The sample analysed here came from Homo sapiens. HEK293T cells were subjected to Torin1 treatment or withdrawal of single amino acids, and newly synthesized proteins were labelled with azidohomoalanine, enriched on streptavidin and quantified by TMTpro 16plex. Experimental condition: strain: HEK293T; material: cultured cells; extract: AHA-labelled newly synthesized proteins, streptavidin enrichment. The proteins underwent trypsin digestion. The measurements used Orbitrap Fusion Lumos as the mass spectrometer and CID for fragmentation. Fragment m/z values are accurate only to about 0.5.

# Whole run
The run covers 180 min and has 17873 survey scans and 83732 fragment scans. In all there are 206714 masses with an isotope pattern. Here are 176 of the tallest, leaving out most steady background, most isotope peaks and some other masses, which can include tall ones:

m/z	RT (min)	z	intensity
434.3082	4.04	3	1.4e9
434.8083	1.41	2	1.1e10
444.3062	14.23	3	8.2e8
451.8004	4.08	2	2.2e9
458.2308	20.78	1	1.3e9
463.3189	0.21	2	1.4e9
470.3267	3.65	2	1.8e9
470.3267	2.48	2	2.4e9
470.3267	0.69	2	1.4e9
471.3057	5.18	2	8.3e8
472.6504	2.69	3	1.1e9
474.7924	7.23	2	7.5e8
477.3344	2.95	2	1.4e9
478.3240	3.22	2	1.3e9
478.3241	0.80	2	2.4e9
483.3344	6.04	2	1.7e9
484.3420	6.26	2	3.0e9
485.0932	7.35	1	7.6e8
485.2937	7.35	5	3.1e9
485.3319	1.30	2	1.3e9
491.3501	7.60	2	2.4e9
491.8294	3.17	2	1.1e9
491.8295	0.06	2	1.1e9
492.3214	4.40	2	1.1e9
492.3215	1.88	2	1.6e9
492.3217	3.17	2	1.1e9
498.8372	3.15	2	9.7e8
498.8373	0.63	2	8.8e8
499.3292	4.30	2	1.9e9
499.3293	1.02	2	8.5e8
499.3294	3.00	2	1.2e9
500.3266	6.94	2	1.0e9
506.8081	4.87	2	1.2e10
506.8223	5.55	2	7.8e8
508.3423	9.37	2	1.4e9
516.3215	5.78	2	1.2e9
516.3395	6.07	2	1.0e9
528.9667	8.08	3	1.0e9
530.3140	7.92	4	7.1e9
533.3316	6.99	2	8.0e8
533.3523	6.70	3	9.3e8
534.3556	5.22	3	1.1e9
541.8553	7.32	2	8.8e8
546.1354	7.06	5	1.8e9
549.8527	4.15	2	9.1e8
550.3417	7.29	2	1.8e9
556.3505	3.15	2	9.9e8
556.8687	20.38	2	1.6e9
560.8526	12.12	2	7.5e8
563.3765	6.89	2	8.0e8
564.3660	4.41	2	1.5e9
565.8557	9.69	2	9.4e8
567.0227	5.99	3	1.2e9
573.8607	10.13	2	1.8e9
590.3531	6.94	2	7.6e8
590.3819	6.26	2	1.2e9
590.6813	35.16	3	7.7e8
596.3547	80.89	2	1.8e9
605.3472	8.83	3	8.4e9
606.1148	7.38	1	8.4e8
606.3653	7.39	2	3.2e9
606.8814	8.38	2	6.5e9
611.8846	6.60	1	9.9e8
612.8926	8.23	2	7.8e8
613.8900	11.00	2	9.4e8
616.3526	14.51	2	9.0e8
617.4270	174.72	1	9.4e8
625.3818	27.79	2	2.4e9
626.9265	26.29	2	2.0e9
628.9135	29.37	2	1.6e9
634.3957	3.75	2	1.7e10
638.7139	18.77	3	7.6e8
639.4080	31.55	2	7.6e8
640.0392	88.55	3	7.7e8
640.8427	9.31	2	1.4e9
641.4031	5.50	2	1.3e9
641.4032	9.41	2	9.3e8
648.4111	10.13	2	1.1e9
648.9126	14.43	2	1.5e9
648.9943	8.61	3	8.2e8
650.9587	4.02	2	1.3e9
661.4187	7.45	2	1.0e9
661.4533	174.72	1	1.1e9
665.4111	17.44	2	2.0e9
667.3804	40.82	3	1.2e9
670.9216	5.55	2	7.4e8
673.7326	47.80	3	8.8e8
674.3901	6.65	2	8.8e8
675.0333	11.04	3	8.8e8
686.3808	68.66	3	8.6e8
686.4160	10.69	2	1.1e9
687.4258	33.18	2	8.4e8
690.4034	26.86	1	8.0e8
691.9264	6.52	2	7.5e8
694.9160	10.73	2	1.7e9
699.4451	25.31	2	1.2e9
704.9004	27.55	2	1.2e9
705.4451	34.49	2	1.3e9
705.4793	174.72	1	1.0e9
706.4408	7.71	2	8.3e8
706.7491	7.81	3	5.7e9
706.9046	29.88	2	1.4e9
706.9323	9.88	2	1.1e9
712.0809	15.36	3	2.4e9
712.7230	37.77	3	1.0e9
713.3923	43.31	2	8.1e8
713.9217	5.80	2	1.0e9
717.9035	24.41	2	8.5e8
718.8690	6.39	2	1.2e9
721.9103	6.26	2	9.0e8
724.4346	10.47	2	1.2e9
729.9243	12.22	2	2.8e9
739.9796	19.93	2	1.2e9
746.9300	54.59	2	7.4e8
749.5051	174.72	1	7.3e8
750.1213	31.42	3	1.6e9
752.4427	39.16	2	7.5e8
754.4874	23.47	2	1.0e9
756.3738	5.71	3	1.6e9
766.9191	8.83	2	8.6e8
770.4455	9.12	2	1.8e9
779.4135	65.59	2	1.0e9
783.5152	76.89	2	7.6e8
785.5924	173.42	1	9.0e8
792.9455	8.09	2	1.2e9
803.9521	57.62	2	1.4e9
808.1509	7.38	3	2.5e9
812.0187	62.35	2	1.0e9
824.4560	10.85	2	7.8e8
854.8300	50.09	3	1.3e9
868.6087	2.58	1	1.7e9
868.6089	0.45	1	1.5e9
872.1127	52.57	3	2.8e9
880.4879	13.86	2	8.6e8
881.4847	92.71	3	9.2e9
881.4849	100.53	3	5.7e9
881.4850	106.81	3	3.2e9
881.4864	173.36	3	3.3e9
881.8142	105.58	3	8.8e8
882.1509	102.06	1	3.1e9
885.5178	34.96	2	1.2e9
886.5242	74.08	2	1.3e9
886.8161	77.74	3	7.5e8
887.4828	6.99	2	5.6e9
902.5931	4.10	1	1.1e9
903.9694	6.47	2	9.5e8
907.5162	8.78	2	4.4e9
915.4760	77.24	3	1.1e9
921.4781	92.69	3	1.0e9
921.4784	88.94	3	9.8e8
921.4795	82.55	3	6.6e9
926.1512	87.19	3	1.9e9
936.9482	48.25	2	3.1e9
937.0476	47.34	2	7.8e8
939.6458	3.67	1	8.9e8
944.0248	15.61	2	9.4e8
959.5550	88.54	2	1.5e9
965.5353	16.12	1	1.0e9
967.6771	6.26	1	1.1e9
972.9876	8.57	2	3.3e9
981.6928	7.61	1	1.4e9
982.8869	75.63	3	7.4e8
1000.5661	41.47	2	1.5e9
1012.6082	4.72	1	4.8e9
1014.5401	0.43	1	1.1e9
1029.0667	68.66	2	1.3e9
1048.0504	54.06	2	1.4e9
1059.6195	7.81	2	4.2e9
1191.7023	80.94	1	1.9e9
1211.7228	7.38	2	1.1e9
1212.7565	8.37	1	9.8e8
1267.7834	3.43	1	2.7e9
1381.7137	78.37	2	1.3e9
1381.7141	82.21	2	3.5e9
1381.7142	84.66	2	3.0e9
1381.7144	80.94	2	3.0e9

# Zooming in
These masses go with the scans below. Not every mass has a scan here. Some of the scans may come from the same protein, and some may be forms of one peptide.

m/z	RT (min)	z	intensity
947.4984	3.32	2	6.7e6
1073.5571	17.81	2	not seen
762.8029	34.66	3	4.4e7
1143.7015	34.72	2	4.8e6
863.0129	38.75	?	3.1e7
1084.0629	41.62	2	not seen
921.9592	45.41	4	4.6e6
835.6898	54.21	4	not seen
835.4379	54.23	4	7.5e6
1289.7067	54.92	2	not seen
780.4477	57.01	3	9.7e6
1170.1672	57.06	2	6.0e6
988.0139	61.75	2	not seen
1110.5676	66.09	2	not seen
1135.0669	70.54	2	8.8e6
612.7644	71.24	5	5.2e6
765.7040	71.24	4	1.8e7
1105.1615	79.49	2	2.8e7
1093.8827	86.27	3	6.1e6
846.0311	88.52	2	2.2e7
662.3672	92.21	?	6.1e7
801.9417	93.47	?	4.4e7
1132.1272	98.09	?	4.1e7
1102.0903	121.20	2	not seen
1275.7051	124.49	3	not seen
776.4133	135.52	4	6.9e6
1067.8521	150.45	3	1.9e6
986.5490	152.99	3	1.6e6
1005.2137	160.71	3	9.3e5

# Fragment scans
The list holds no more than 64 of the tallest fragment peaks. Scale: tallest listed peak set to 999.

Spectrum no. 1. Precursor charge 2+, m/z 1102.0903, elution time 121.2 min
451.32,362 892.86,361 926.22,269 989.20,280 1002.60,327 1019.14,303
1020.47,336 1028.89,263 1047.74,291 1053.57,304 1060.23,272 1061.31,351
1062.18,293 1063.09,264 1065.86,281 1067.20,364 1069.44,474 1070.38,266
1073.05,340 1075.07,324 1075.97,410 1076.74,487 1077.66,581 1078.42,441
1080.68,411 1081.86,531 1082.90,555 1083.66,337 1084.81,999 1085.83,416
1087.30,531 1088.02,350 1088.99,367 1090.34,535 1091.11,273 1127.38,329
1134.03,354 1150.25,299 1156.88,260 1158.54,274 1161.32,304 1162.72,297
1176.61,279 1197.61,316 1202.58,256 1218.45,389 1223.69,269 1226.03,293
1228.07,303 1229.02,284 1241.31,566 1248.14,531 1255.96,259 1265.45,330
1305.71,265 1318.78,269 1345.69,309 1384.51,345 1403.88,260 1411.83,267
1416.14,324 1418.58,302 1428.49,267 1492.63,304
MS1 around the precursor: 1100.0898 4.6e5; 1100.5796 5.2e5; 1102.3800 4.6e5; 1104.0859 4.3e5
Proposed sequence: unidentified

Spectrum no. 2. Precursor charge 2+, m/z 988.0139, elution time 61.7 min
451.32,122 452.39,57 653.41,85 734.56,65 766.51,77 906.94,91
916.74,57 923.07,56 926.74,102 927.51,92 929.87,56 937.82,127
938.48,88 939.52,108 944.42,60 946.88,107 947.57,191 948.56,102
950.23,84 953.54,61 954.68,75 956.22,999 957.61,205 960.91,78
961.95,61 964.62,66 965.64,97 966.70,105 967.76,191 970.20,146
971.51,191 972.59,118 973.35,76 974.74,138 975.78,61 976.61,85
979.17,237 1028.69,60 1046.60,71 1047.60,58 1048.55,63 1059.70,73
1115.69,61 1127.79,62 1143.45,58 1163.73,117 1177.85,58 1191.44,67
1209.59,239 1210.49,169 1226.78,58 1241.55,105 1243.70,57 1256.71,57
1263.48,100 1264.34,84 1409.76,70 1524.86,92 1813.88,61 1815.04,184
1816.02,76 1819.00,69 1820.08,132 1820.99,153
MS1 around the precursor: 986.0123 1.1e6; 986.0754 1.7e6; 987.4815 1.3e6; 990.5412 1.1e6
Proposed sequence: (tmtpro)-FNSLPQYSPVTFDR - 0.90
Peaks accounted for: 734.56 (y6); 1209.59 (y10); 653.41 (b3); 766.51 (b4); 1241.55 (b8); 1191.44 (y10-H2O); 979.17 (parent-H2O^2); 1210.49 (y10 13C)

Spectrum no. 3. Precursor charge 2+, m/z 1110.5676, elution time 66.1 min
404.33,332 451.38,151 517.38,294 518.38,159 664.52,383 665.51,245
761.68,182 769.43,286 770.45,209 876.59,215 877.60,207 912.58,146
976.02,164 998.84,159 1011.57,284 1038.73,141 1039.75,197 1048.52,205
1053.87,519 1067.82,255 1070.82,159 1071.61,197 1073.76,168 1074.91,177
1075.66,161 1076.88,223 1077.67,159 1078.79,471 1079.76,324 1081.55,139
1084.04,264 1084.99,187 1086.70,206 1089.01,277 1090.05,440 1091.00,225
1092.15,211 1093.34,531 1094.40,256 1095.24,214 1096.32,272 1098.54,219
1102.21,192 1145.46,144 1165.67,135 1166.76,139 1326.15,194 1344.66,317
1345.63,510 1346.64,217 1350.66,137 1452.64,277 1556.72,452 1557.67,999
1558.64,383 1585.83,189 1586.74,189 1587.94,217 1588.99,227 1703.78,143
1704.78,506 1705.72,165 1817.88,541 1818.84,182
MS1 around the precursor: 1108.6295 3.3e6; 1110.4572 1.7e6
Proposed sequence: (tmtpro)-VIFPDAEMEDVNNPGLR - 0.90
Peaks accounted for: 769.43 (y7); 1344.66 (y12); 1556.72 (y14); 1703.78 (y15); 404.33 (b1); 517.38 (b2); 664.52 (b3); 876.59 (b5)

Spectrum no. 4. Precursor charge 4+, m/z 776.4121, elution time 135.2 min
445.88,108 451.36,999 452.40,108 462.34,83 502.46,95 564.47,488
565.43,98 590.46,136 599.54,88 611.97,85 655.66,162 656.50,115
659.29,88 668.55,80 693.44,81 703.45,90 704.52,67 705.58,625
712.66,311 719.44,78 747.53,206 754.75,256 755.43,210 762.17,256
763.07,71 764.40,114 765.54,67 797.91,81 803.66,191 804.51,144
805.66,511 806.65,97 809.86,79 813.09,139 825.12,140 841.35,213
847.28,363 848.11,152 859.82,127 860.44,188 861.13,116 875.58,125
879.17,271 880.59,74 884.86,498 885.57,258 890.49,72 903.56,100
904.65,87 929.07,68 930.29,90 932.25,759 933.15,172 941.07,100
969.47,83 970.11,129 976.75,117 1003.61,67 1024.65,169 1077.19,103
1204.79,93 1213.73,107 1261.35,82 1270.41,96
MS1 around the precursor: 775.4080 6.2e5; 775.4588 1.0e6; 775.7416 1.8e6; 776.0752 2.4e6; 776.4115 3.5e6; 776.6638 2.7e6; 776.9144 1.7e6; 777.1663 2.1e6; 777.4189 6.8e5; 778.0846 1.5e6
Proposed sequence: (tmtpro)-AEISNAIDQYVTGTIGEDEDLIK(tmtpro) - 0.99
Peaks accounted for: 451.36 (y1); 564.47 (y2); 611.97 (y8^2); 668.55 (y9^2); 747.53 (y11^2); 797.91 (y12^2); 847.28 (y13^2); 929.07 (y14^2); 705.58 (b4); 890.49 (b6); 1003.61 (b7); 805.66 (b12^2); 884.86 (b14^2); 941.07 (b15^2); 969.47 (b16^2); 1213.73 (b20^2); 1270.41 (b21^2); 903.56 (y5-H2O); 825.12 (b13-H2O^2); 932.25 (b15-H2O^2); 1261.35 (b21-H2O^2); 590.46 (a3); 1204.79 (b20-H2O^2 or y8-H2O); 452.40 (y1 13C); 565.43 (y2 13C)

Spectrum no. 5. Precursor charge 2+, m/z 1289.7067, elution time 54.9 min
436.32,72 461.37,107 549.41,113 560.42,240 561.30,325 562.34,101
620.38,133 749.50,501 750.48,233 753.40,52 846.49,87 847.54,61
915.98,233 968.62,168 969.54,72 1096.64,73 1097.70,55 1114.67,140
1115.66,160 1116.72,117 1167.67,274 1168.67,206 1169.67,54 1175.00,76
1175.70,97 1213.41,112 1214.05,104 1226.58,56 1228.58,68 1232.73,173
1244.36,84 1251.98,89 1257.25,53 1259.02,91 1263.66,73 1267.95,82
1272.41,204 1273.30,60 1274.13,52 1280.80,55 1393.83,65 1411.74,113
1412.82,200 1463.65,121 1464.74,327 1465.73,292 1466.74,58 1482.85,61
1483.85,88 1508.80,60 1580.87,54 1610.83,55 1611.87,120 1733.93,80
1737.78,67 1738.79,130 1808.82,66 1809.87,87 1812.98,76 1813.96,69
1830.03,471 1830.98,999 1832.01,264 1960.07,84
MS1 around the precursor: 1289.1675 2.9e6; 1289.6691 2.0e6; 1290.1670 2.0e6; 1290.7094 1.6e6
Proposed sequence: (tmtpro)-MLAEPPQNLIAQSQSGTGK(tmtpro) - 0.99
Peaks accounted for: 753.40 (y5); 968.62 (y7); 1096.64 (y8); 1830.03 (y15); 436.32 (b1); 549.41 (b2); 620.38 (b3); 749.50 (b4); 846.49 (b5); 1411.74 (b10); 1482.85 (b11); 1610.83 (b12); 1263.66 (y10-NH3); 1812.98 (y15-NH3); 1464.74 (b11-H2O); 1167.67 (y9 or b8-H2O); 750.48 (b4 13C); 847.54 (b5 13C); 969.54 (y7 13C); 1097.70 (y8 13C); 1465.73 (b11-H2O 13C); 1813.96 (y15-NH3 13C)

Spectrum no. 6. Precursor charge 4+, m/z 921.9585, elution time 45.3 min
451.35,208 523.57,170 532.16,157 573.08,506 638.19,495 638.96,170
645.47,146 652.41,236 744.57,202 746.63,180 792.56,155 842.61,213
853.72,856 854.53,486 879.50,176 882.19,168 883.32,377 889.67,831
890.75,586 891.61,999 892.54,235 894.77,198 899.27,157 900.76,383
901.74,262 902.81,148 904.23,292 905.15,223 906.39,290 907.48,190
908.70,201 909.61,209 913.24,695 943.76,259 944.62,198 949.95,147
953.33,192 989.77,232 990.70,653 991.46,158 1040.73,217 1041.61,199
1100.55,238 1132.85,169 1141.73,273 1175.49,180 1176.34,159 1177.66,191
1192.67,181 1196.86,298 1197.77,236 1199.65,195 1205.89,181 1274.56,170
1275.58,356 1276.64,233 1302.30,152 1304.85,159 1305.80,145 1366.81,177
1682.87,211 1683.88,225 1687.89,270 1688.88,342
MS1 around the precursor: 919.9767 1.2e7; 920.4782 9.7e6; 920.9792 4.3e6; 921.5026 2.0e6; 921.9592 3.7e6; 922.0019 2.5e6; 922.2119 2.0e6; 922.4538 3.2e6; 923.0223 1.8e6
Proposed sequence: (tmtpro)-APVSSTESVIQSNTPTPPPSQPLNETAEEESR via the M+1 peak - 0.75; else other - 0.25
Peaks accounted for: 1177.66 (y10); 1274.56 (y11); 842.61 (y15^2); 746.63 (b5); 1275.58 (b10); 853.72 (b14^2); 1141.73 (b20^2); 1205.89 (b21^2); 1687.89 (b14-H2O); 1688.88 (b14-NH3); 943.76 (b16-H2O^2); 638.19 (y11^2 or b10^2); 1040.73 (y19^2 or b18-H2O^2); 1196.86 (b21-H2O^2 or y22-NH3^2); 1276.64 (b10 13C)

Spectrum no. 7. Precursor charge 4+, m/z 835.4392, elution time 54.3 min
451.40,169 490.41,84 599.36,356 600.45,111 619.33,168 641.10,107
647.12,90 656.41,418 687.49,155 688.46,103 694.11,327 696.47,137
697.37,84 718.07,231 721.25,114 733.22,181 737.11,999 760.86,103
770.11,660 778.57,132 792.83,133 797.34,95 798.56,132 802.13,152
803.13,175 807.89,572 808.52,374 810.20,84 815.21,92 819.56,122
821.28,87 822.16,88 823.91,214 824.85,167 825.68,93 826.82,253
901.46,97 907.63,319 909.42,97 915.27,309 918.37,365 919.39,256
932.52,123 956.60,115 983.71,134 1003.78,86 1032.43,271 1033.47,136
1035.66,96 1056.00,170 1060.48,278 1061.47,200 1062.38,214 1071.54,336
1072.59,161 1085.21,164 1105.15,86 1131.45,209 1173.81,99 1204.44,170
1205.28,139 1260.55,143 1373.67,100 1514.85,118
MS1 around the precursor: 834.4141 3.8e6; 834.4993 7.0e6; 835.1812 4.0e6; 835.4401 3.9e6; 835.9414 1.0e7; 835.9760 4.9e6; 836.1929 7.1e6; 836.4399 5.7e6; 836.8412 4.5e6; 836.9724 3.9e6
Proposed sequence: (tmtpro)-K(tmtpro)IEISTIASNYHLEVNPSDAGNSDR - 0.99
Peaks accounted for: 619.33 (y6); 821.28 (y8); 918.37 (y9); 1032.43 (y10); 1131.45 (y11); 1260.55 (y12); 1373.67 (y13); 687.49 (y13^2); 490.41 (b3^2); 641.10 (b6^2); 733.22 (b8^2); 915.27 (b11^2); 983.71 (b12^2); 656.41 (b12^3); 694.11 (b13^3); 737.11 (b14^3); 770.11 (b15^3); 807.89 (b16^3); 907.63 (b19^3); 1071.54 (y20-H2O^2); 919.39 (y9 13C); 1033.47 (y10 13C)

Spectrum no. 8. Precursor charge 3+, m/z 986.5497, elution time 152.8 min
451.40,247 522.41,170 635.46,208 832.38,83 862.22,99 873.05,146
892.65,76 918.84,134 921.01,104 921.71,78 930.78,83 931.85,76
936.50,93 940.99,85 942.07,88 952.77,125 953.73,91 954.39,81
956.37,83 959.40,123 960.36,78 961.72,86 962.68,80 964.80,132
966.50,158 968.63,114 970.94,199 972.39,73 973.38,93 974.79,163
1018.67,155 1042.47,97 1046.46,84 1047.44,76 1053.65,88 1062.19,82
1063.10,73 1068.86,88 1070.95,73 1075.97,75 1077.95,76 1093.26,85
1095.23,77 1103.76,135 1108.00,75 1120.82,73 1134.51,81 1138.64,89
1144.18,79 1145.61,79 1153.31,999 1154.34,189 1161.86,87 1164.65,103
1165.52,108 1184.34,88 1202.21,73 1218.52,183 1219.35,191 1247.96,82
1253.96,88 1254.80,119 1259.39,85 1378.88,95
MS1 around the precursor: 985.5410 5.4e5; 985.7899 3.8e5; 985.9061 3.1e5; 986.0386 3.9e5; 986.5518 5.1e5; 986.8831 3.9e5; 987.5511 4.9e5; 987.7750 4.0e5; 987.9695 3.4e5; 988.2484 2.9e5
Proposed sequence: (tmtpro)-TTPYQVAAEISQELAESTVIAK(tmtpro) - 0.60; else other - 0.40
Peaks accounted for: 451.40 (y1); 522.41 (y2); 635.46 (y3); 1378.88 (b10); 862.22 (b13^2); 918.84 (b14^2); 954.39 (b15^2); 1018.67 (b16^2); 1062.19 (b17^2); 1103.76 (b18-H2O^2); 1153.31 (b19-H2O^2)

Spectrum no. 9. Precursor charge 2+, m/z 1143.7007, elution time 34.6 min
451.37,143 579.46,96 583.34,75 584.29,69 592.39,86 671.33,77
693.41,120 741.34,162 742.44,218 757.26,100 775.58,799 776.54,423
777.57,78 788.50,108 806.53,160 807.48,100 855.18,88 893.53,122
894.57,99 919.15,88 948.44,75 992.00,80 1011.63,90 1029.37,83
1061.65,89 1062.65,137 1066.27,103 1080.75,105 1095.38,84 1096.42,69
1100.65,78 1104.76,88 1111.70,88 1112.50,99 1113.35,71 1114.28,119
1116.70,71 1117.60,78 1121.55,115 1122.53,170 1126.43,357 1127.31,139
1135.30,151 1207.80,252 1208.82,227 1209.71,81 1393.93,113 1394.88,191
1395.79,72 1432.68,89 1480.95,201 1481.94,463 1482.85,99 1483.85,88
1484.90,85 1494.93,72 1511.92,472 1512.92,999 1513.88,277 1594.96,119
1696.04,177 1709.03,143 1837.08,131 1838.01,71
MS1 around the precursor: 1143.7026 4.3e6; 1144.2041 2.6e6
Proposed sequence: (tmtpro)-STVTLSWK(tmtpro)PVQK(tmtpro) - 0.99
Peaks accounted for: 451.37 (y1); 579.46 (y2); 775.58 (y4); 1207.80 (y5); 1393.93 (y6); 1480.95 (y7); 948.44 (y11^2); 592.39 (b3); 693.41 (b4); 806.53 (b5); 893.53 (b6); 1511.92 (b8); 788.50 (b5-H2O); 1061.65 (b7-H2O); 1494.93 (b8-NH3); 776.54 (y4 13C); 807.48 (b5 13C); 1208.82 (y5 13C)

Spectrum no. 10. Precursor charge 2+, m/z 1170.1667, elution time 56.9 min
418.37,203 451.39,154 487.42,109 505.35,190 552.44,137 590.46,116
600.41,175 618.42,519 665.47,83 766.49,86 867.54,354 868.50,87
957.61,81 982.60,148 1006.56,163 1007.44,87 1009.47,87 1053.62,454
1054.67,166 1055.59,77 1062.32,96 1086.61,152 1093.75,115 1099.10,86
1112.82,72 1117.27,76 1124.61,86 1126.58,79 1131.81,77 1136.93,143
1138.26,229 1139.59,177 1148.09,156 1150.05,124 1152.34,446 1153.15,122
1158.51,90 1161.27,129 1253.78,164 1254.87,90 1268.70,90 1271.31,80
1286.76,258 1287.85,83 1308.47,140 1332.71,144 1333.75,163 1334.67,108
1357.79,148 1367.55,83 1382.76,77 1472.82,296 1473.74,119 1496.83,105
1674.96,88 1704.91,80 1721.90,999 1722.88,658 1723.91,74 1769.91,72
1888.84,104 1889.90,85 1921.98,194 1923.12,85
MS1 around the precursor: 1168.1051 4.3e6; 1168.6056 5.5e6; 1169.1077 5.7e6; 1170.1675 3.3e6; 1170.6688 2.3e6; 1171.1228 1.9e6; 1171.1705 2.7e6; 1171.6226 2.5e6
Proposed sequence: (tmtpro)-LSLPQNETVADTTLTK(tmtpro) - 0.99
Peaks accounted for: 451.39 (y1); 552.44 (y2); 665.47 (y3); 766.49 (y4); 867.54 (y5); 982.60 (y6); 1053.62 (y7); 1253.78 (y9); 1382.76 (y10); 1496.83 (y11); 1721.90 (y13); 1921.98 (y15); 418.37 (b1); 505.35 (b2); 618.42 (b3); 957.61 (b6); 1086.61 (b7); 1286.76 (b9); 1357.79 (b10); 1472.82 (b11); 1674.96 (b13); 1704.91 (y13-NH3); 487.42 (b2-H2O); 600.41 (b3-H2O); 1268.70 (b9-H2O); 1769.91 (b14-H2O); 590.46 (a3); 1161.27 (parent-H2O^2); 868.50 (y5 13C); 1054.67 (y7 13C); 1254.87 (y9 13C); 1287.85 (b9 13C); 1473.74 (b11 13C); 1722.88 (y13 13C); 1923.12 (y15 13C)

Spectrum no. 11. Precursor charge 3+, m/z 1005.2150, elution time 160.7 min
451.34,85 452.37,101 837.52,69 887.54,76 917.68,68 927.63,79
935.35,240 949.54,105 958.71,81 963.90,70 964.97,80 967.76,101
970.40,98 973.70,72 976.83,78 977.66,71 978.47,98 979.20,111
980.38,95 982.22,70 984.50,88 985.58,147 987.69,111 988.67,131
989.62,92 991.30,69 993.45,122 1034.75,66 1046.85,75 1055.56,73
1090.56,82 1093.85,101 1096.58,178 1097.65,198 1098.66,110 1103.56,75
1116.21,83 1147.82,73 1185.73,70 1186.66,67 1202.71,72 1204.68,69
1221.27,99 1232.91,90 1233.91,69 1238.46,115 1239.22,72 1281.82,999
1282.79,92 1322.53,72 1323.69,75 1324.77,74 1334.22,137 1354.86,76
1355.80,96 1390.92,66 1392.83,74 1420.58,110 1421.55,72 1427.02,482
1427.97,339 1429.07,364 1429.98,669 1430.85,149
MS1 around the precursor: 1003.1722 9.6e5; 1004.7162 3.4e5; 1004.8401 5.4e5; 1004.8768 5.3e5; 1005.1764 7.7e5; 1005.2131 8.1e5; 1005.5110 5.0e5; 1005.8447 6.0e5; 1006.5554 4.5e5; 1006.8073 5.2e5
Proposed sequence: unassigned

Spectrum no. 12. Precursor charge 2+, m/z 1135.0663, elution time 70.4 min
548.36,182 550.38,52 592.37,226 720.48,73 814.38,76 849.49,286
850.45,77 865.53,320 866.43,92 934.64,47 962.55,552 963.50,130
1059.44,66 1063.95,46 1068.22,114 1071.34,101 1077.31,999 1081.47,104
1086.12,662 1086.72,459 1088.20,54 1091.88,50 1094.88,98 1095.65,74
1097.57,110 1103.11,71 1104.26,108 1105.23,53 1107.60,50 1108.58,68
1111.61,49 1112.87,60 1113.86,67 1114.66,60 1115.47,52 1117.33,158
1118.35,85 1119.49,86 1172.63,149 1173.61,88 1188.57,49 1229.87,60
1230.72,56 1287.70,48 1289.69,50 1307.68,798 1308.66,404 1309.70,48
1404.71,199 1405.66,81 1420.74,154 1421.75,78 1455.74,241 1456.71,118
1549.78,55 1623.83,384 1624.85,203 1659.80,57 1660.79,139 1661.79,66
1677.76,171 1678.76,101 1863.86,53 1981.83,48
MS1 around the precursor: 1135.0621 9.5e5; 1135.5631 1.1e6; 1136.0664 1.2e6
Proposed sequence: (tmtpro)-TADQEIPETDWEVYLR - 0.99
Peaks accounted for: 550.38 (y4); 865.53 (y6); 1081.47 (y8); 1307.68 (y10); 1420.74 (y11); 1549.78 (y12); 1677.76 (y13); 1863.86 (y15); 592.37 (b3); 720.48 (b4); 849.49 (b5); 962.55 (b6); 1188.57 (b8); 1404.71 (b10); 1981.83 (b14); 1659.80 (y13-H2O); 1660.79 (y13-NH3); 934.64 (a6); 850.45 (b5 13C); 866.43 (y6 13C); 1308.66 (y10 13C); 1405.66 (b10 13C); 1421.75 (y11 13C); 1661.79 (y13-NH3 13C); 1678.76 (y13 13C)

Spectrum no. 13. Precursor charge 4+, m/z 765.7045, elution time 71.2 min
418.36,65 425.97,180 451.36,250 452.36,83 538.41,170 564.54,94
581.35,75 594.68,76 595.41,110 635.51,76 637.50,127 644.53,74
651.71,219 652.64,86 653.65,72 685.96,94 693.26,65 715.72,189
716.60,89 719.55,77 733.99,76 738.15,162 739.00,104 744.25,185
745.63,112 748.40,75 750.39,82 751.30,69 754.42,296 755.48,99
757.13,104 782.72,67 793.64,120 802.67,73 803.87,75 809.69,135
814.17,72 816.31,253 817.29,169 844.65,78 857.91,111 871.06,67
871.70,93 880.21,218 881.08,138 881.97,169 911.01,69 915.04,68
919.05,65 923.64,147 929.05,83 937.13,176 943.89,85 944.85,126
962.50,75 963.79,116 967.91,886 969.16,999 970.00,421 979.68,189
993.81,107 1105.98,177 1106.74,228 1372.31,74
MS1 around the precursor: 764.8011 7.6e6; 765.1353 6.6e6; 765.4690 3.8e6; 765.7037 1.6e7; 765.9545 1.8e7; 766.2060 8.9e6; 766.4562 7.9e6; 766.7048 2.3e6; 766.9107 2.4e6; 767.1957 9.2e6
Proposed sequence: (tmtpro)-LK(tmtpro)PQLLQGVYAMGFNRPSK(tmtpro) - 0.99
Peaks accounted for: 451.36 (y1); 538.41 (y2); 635.51 (y3); 738.15 (y10^2); 816.31 (y12^2); 880.21 (y13^2); 1105.98 (y17^2); 418.36 (b1); 425.97 (b2^2); 651.71 (b6^2); 715.72 (b7^2); 744.25 (b8^2); 793.64 (b9^2); 871.06 (y13-H2O^2); 967.91 (b12-NH3^2); 452.36 (y1 13C)

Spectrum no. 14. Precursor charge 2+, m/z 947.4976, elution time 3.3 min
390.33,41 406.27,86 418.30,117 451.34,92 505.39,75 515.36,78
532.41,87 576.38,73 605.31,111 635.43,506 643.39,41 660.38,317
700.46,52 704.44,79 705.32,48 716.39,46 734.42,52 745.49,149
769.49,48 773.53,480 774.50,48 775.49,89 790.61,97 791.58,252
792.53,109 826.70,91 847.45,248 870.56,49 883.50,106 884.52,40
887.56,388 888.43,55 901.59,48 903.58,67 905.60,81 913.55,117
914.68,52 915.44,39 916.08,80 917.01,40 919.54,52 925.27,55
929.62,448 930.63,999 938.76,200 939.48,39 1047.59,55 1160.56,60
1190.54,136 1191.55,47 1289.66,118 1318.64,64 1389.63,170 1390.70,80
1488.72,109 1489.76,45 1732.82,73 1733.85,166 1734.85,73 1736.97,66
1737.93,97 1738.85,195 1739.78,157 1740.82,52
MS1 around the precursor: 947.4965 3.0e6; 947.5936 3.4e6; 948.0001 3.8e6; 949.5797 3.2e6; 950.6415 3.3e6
Proposed sequence: (tmtpro)-TVAQSQQLETNSQR - 0.99
Peaks accounted for: 390.33 (y3); 605.31 (y5); 734.42 (y6); 847.45 (y7); 1190.54 (y10); 1318.64 (y11); 1389.63 (y12); 1488.72 (y13); 406.27 (b1); 505.39 (b2); 576.38 (b3); 704.44 (b4); 791.58 (b5); 919.54 (b6); 1047.59 (b7); 1160.56 (b8); 1289.66 (b9); 1390.70 (b10); 716.39 (y6-H2O); 773.53 (b5-H2O); 901.59 (b6-H2O); 938.76 (parent-H2O^2); 705.32 (b4 13C); 792.53 (b5 13C); 1191.55 (y10 13C); 1489.76 (y13 13C)

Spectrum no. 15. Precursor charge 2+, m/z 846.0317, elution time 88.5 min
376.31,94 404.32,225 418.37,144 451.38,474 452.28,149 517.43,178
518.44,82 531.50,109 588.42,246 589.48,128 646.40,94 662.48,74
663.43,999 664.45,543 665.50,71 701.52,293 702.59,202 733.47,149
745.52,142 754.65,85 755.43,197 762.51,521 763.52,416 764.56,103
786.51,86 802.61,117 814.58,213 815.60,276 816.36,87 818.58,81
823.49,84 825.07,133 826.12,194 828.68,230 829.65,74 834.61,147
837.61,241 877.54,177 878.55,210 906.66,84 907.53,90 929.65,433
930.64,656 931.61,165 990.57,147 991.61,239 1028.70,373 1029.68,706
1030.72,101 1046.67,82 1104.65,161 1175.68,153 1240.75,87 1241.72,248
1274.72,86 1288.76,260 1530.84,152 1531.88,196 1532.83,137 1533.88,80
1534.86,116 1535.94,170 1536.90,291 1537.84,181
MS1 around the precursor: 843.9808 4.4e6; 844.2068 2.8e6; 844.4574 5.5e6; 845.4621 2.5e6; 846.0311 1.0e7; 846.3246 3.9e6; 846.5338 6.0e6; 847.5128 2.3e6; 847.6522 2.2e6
Proposed sequence: (tmtpro)-VLALLDVPDK(tmtpro) - 0.99
Peaks accounted for: 451.38 (y1); 663.43 (y3); 762.51 (y4); 877.54 (y5); 990.57 (y6); 404.32 (b1); 517.43 (b2); 588.42 (b3); 701.52 (b4); 814.58 (b5); 929.65 (b6); 1028.70 (b7); 1240.75 (b9); 646.40 (y3-NH3); 376.31 (a1); 452.28 (y1 13C); 518.44 (b2 13C); 589.48 (b3 13C); 664.45 (y3 13C)

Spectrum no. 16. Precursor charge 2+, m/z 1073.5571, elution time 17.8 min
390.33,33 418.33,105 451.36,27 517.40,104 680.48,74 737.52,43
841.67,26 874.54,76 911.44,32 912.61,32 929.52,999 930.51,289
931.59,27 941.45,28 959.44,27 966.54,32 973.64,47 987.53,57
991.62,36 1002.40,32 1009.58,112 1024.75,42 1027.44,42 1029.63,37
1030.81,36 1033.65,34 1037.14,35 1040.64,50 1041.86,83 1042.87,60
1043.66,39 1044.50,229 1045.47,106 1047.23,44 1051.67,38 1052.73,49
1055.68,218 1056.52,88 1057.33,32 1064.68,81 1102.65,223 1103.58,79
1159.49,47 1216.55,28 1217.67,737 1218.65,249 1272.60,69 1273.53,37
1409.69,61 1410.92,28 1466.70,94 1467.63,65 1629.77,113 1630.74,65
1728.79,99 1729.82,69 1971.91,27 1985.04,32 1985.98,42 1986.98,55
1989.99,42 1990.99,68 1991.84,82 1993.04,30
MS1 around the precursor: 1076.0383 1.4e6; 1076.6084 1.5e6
Proposed sequence: (tmtpro)-IVYGHLDDPASQEIER - 0.99
Peaks accounted for: 929.52 (y8); 1044.50 (y9); 1159.49 (y10); 1272.60 (y11); 1409.69 (y12); 1466.70 (y13); 1629.77 (y14); 1728.79 (y15); 418.33 (b1); 517.40 (b2); 680.48 (b3); 737.52 (b4); 874.54 (b5); 987.53 (b6); 1102.65 (b7); 1217.67 (b8); 1971.91 (b15); 911.44 (y8-H2O); 1027.44 (y9-NH3); 390.33 (a1); 1064.68 (parent-H2O^2); 930.51 (y8 13C); 1045.47 (y9 13C); 1103.58 (b7 13C); 1218.65 (b8 13C); 1273.53 (y11 13C); 1467.63 (y13 13C); 1630.74 (y14 13C)

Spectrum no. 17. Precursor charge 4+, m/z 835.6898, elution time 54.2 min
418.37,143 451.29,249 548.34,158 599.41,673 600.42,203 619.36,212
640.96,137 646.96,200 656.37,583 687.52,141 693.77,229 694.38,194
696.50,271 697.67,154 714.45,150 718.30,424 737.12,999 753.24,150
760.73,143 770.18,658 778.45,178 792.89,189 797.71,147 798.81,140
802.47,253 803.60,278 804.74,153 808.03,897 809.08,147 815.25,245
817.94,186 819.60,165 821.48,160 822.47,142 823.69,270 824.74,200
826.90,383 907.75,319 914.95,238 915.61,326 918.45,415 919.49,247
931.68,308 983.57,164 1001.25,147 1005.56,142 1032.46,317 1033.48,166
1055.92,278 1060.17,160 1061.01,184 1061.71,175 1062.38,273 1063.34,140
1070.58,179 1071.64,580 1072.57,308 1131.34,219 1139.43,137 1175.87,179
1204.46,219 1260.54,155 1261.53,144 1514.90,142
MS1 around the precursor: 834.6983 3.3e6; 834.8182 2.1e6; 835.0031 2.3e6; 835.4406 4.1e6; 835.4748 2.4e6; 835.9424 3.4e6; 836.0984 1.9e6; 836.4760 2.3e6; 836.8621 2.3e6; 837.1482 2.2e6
Proposed sequence: (tmtpro)-K(tmtpro)IEISTIASNYHLEVNPSDAGNSDR via the M+1 peak - 0.70; else (tmtpro)-K(tmtpro)IEISTIASN(deam)YHLEVNPSDAGNSDR - 0.10; else (tmtpro)-K(tmtpro)IEISTIASNYHLEVN(deam)PSDAGNSDR - 0.05; else other - 0.15
Fragments explained for the first candidate: 548.34 (y5); 619.36 (y6); 821.48 (y8); 918.45 (y9); 1032.46 (y10); 1131.34 (y11); 1260.54 (y12); 687.52 (y13^2); 640.96 (b6^2); 983.57 (b12^2); 656.37 (b12^3); 737.12 (b14^3); 770.18 (b15^3); 808.03 (b16^3); 907.75 (b19^3); 1055.92 (b24^3); 1071.64 (y20-H2O^2); 919.49 (y9 13C); 1033.48 (y10 13C); 1261.53 (y12 13C)

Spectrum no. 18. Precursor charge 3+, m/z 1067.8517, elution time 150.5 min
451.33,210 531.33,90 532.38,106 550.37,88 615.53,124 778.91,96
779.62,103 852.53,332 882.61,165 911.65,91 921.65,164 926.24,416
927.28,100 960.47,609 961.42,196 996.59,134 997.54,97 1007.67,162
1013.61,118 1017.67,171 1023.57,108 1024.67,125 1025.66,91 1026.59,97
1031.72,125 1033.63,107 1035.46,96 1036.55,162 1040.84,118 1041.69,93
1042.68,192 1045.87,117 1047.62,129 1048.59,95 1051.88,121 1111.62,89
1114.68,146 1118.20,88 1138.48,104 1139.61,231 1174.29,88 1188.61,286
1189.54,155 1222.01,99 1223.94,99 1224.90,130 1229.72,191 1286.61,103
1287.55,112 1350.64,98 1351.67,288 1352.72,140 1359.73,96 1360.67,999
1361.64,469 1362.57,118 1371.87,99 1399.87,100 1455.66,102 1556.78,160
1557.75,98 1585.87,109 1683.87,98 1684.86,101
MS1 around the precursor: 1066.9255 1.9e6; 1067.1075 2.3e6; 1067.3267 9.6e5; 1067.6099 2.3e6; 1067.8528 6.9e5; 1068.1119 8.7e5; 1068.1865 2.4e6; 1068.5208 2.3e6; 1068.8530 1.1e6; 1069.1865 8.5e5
Proposed sequence: (tmtpro)-LNPQEEVDMPVFFYIDPEFAEDPR - 0.90
Peaks accounted for: 960.47 (y8); 1188.61 (y10); 1351.67 (y11); 921.65 (y15^2); 532.38 (b2); 1114.68 (b7); 1229.72 (b8); 1360.67 (b9); 1556.78 (b11); 852.53 (b12^2); 926.24 (b13^2); 1007.67 (b14^2); 961.42 (y8 13C); 1189.54 (y10 13C); 1352.72 (y11 13C); 1361.64 (b9 13C); 1557.75 (b11 13C)

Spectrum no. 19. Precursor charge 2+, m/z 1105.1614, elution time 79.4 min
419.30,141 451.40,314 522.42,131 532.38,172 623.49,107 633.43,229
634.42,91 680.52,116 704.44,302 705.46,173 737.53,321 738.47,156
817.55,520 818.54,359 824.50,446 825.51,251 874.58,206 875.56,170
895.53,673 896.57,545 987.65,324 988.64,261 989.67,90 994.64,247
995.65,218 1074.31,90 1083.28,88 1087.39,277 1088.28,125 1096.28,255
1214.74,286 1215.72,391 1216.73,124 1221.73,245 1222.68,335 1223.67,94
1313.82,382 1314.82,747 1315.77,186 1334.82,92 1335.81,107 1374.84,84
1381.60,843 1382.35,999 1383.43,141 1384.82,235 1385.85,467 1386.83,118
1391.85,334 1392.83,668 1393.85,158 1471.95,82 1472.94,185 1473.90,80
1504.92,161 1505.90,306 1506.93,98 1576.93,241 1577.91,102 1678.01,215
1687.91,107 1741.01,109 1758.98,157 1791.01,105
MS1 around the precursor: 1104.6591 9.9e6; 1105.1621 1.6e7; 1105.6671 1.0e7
Proposed sequence: (tmtpro)-NLTALGLN(deam)LVASGGTAK(tmtpro) - 0.70; else other - 0.30
Peaks accounted for: 451.40 (y1); 522.42 (y2); 623.49 (y3); 680.52 (y4); 737.53 (y5); 824.50 (y6); 895.53 (y7); 994.64 (y8); 1222.68 (y10); 1335.81 (y11); 1392.83 (y12); 1505.90 (y13); 1576.93 (y14); 1678.01 (y15); 1791.01 (y16); 419.30 (b1); 532.38 (b2); 633.43 (b3); 704.44 (b4); 817.55 (b5); 874.58 (b6); 987.65 (b7); 1215.72 (b9); 1314.82 (b10); 1385.85 (b11); 1472.94 (b12); 1687.91 (b15); 1758.98 (b16); 1374.84 (y12-H2O); 1741.01 (b16-H2O); 1096.28 (parent-H2O^2); 634.42 (b3 13C); 705.46 (b4 13C); 738.47 (y5 13C); 825.51 (y6 13C); 988.64 (b7 13C); 1216.73 (b9 13C); 1223.67 (y10 13C); 1315.77 (b10 13C); 1386.83 (b11 13C); 1393.85 (y12 13C); 1473.90 (b12 13C); 1506.93 (y13 13C); 1577.91 (y14 13C)

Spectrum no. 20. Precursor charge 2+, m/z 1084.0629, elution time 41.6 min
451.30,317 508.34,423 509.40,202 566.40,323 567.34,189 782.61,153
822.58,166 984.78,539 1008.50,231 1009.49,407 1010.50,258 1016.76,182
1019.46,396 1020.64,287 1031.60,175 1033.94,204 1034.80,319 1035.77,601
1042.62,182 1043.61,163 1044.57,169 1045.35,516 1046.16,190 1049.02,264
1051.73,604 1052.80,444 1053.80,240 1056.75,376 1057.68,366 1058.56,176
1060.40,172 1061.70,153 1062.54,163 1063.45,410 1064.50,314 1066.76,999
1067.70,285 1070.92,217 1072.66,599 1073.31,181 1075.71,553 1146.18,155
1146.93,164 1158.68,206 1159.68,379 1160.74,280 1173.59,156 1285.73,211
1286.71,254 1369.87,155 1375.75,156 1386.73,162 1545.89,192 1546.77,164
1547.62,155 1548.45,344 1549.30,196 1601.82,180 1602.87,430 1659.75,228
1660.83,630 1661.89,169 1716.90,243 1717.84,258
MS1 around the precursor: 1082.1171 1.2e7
Proposed sequence: unidentified

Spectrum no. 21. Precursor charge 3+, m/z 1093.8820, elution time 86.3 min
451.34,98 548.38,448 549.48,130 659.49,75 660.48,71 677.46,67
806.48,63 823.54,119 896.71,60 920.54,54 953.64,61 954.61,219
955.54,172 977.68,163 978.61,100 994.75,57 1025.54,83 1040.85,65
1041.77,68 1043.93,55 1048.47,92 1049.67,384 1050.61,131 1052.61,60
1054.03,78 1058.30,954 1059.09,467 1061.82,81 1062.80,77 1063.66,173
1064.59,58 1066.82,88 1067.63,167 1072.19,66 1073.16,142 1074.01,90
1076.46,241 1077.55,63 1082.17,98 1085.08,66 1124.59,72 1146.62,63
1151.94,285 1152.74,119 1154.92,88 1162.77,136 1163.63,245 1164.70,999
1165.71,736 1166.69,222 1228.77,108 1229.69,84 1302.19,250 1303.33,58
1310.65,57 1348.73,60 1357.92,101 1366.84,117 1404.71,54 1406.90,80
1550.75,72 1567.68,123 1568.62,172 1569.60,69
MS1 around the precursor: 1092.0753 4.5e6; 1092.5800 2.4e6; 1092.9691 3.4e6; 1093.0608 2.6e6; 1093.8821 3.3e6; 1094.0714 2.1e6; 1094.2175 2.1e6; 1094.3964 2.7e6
Proposed sequence: (tmtpro)-LLEYMPLPPEEAEN(deam)GENAGNEEPK(tmtpro) - 0.80; else other - 0.20
Peaks accounted for: 451.34 (y1); 548.38 (y2); 677.46 (y3); 806.48 (y4); 920.54 (y5); 977.68 (y6); 1048.47 (y7); 1162.77 (y8); 1348.73 (y10); 1058.30 (y17^2); 1163.63 (y19^2); 1310.65 (y21^2); 823.54 (b4); 954.61 (b5); 1164.70 (b7); 1151.94 (b18^2); 1366.84 (b22^2); 659.49 (y3-H2O); 1049.67 (y17-H2O^2); 1146.62 (b7-H2O); 1228.77 (b20-H2O^2); 1357.92 (b22-H2O^2); 549.48 (y2 13C); 978.61 (y6 13C); 1165.71 (b7 13C)

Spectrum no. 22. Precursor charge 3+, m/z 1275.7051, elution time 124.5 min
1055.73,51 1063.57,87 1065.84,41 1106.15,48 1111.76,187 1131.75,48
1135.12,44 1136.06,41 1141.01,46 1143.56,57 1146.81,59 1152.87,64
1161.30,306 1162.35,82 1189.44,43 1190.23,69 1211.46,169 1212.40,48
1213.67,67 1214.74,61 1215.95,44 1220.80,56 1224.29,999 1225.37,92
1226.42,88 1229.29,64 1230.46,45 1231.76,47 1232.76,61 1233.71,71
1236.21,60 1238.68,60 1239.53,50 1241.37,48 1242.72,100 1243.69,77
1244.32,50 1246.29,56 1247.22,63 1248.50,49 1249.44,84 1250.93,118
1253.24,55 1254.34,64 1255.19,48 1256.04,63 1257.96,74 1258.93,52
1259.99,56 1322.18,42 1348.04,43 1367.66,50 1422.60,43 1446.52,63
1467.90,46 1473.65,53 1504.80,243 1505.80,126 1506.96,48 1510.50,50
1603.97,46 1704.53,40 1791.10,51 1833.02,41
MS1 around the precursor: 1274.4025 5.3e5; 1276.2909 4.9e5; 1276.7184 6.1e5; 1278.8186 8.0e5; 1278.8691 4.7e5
Proposed sequence: (tmtpro)-NPTDK(tmtpro)PVIGISTYNIVPFEAGQYFNK(tmtpro) - 0.60; else other - 0.40
Peaks accounted for: 1131.75 (y7); 1504.80 (y10); 1603.97 (y11); 1111.76 (b15^2); 1161.30 (b16^2); 1242.72 (y8-H2O); 1224.29 (y19-H2O^2); 1505.80 (y10 13C)

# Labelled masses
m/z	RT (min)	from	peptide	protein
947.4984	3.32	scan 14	(tmtpro)-TVAQSQQLETNSQR	RFC3
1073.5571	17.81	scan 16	(tmtpro)-IVYGHLDDPASQEIER	ACO2
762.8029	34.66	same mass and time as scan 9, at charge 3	(tmtpro)-STVTLSWK(tmtpro)PVQK(tmtpro)	API5
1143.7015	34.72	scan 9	(tmtpro)-STVTLSWK(tmtpro)PVQK(tmtpro)	API5
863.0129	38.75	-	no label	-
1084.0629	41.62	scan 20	no label	-
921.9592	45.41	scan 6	(tmtpro)-APVSSTESVIQSNTPTPPPSQPLNETAEEESR via the M+1 peak (uncertain)	EML4, if the peptide is right
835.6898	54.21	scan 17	(tmtpro)-K(tmtpro)IEISTIASNYHLEVNPSDAGNSDR via the M+1 peak (modification uncertain)	RFC3
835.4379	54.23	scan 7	(tmtpro)-K(tmtpro)IEISTIASNYHLEVNPSDAGNSDR	RFC3
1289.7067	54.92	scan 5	(tmtpro)-MLAEPPQNLIAQSQSGTGK(tmtpro)	DDX19A (or a close relative)
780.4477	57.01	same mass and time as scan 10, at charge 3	(tmtpro)-LSLPQNETVADTTLTK(tmtpro)	EML4
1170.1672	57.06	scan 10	(tmtpro)-LSLPQNETVADTTLTK(tmtpro)	EML4
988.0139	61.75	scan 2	(tmtpro)-FNSLPQYSPVTFDR	BBX
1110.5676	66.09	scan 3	(tmtpro)-VIFPDAEMEDVNNPGLR	CDK5RAP1
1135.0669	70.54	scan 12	(tmtpro)-TADQEIPETDWEVYLR	RFC3
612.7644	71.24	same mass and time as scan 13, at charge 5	(tmtpro)-LK(tmtpro)PQLLQGVYAMGFNRPSK(tmtpro)	DDX19A (or a close relative)
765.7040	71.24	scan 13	(tmtpro)-LK(tmtpro)PQLLQGVYAMGFNRPSK(tmtpro)	DDX19A (or a close relative)
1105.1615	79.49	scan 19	(tmtpro)-NLTALGLN(deam)LVASGGTAK(tmtpro) (uncertain)	ATIC, if the peptide is right
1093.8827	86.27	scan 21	(tmtpro)-LLEYMPLPPEEAEN(deam)GENAGNEEPK(tmtpro) (uncertain)	API5, if the peptide is right
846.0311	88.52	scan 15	(tmtpro)-VLALLDVPDK(tmtpro)	BPNT2
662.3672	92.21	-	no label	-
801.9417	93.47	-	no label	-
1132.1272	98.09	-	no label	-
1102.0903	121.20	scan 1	no label	-
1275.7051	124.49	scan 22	(tmtpro)-NPTDK(tmtpro)PVIGISTYNIVPFEAGQYFNK(tmtpro) (uncertain)	COX11, if the peptide is right
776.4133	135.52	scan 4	(tmtpro)-AEISNAIDQYVTGTIGEDEDLIK(tmtpro)	ATIC
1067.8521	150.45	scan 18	(tmtpro)-LNPQEEVDMPVFFYIDPEFAEDPR	COX11
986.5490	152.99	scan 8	(tmtpro)-TTPYQVAAEISQELAESTVIAK(tmtpro) (uncertain)	TARS3, if the peptide is right
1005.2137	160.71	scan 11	no label	-

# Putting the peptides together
- Scans 5 and 13: 2 peptides of ATP-dependent RNA helicase DDX19A (DDX19A, Q9NUU7). These scans cover residues 98-116 and 125-143 of its 478 residues. Each could also come from a close relative.
- Scans 7, 12, 14 and 17: 3 peptides of Replication factor C subunit 3 (RFC3, P40938). These scans cover residues 81-105, 114-127 and 241-256 of its 356 residues.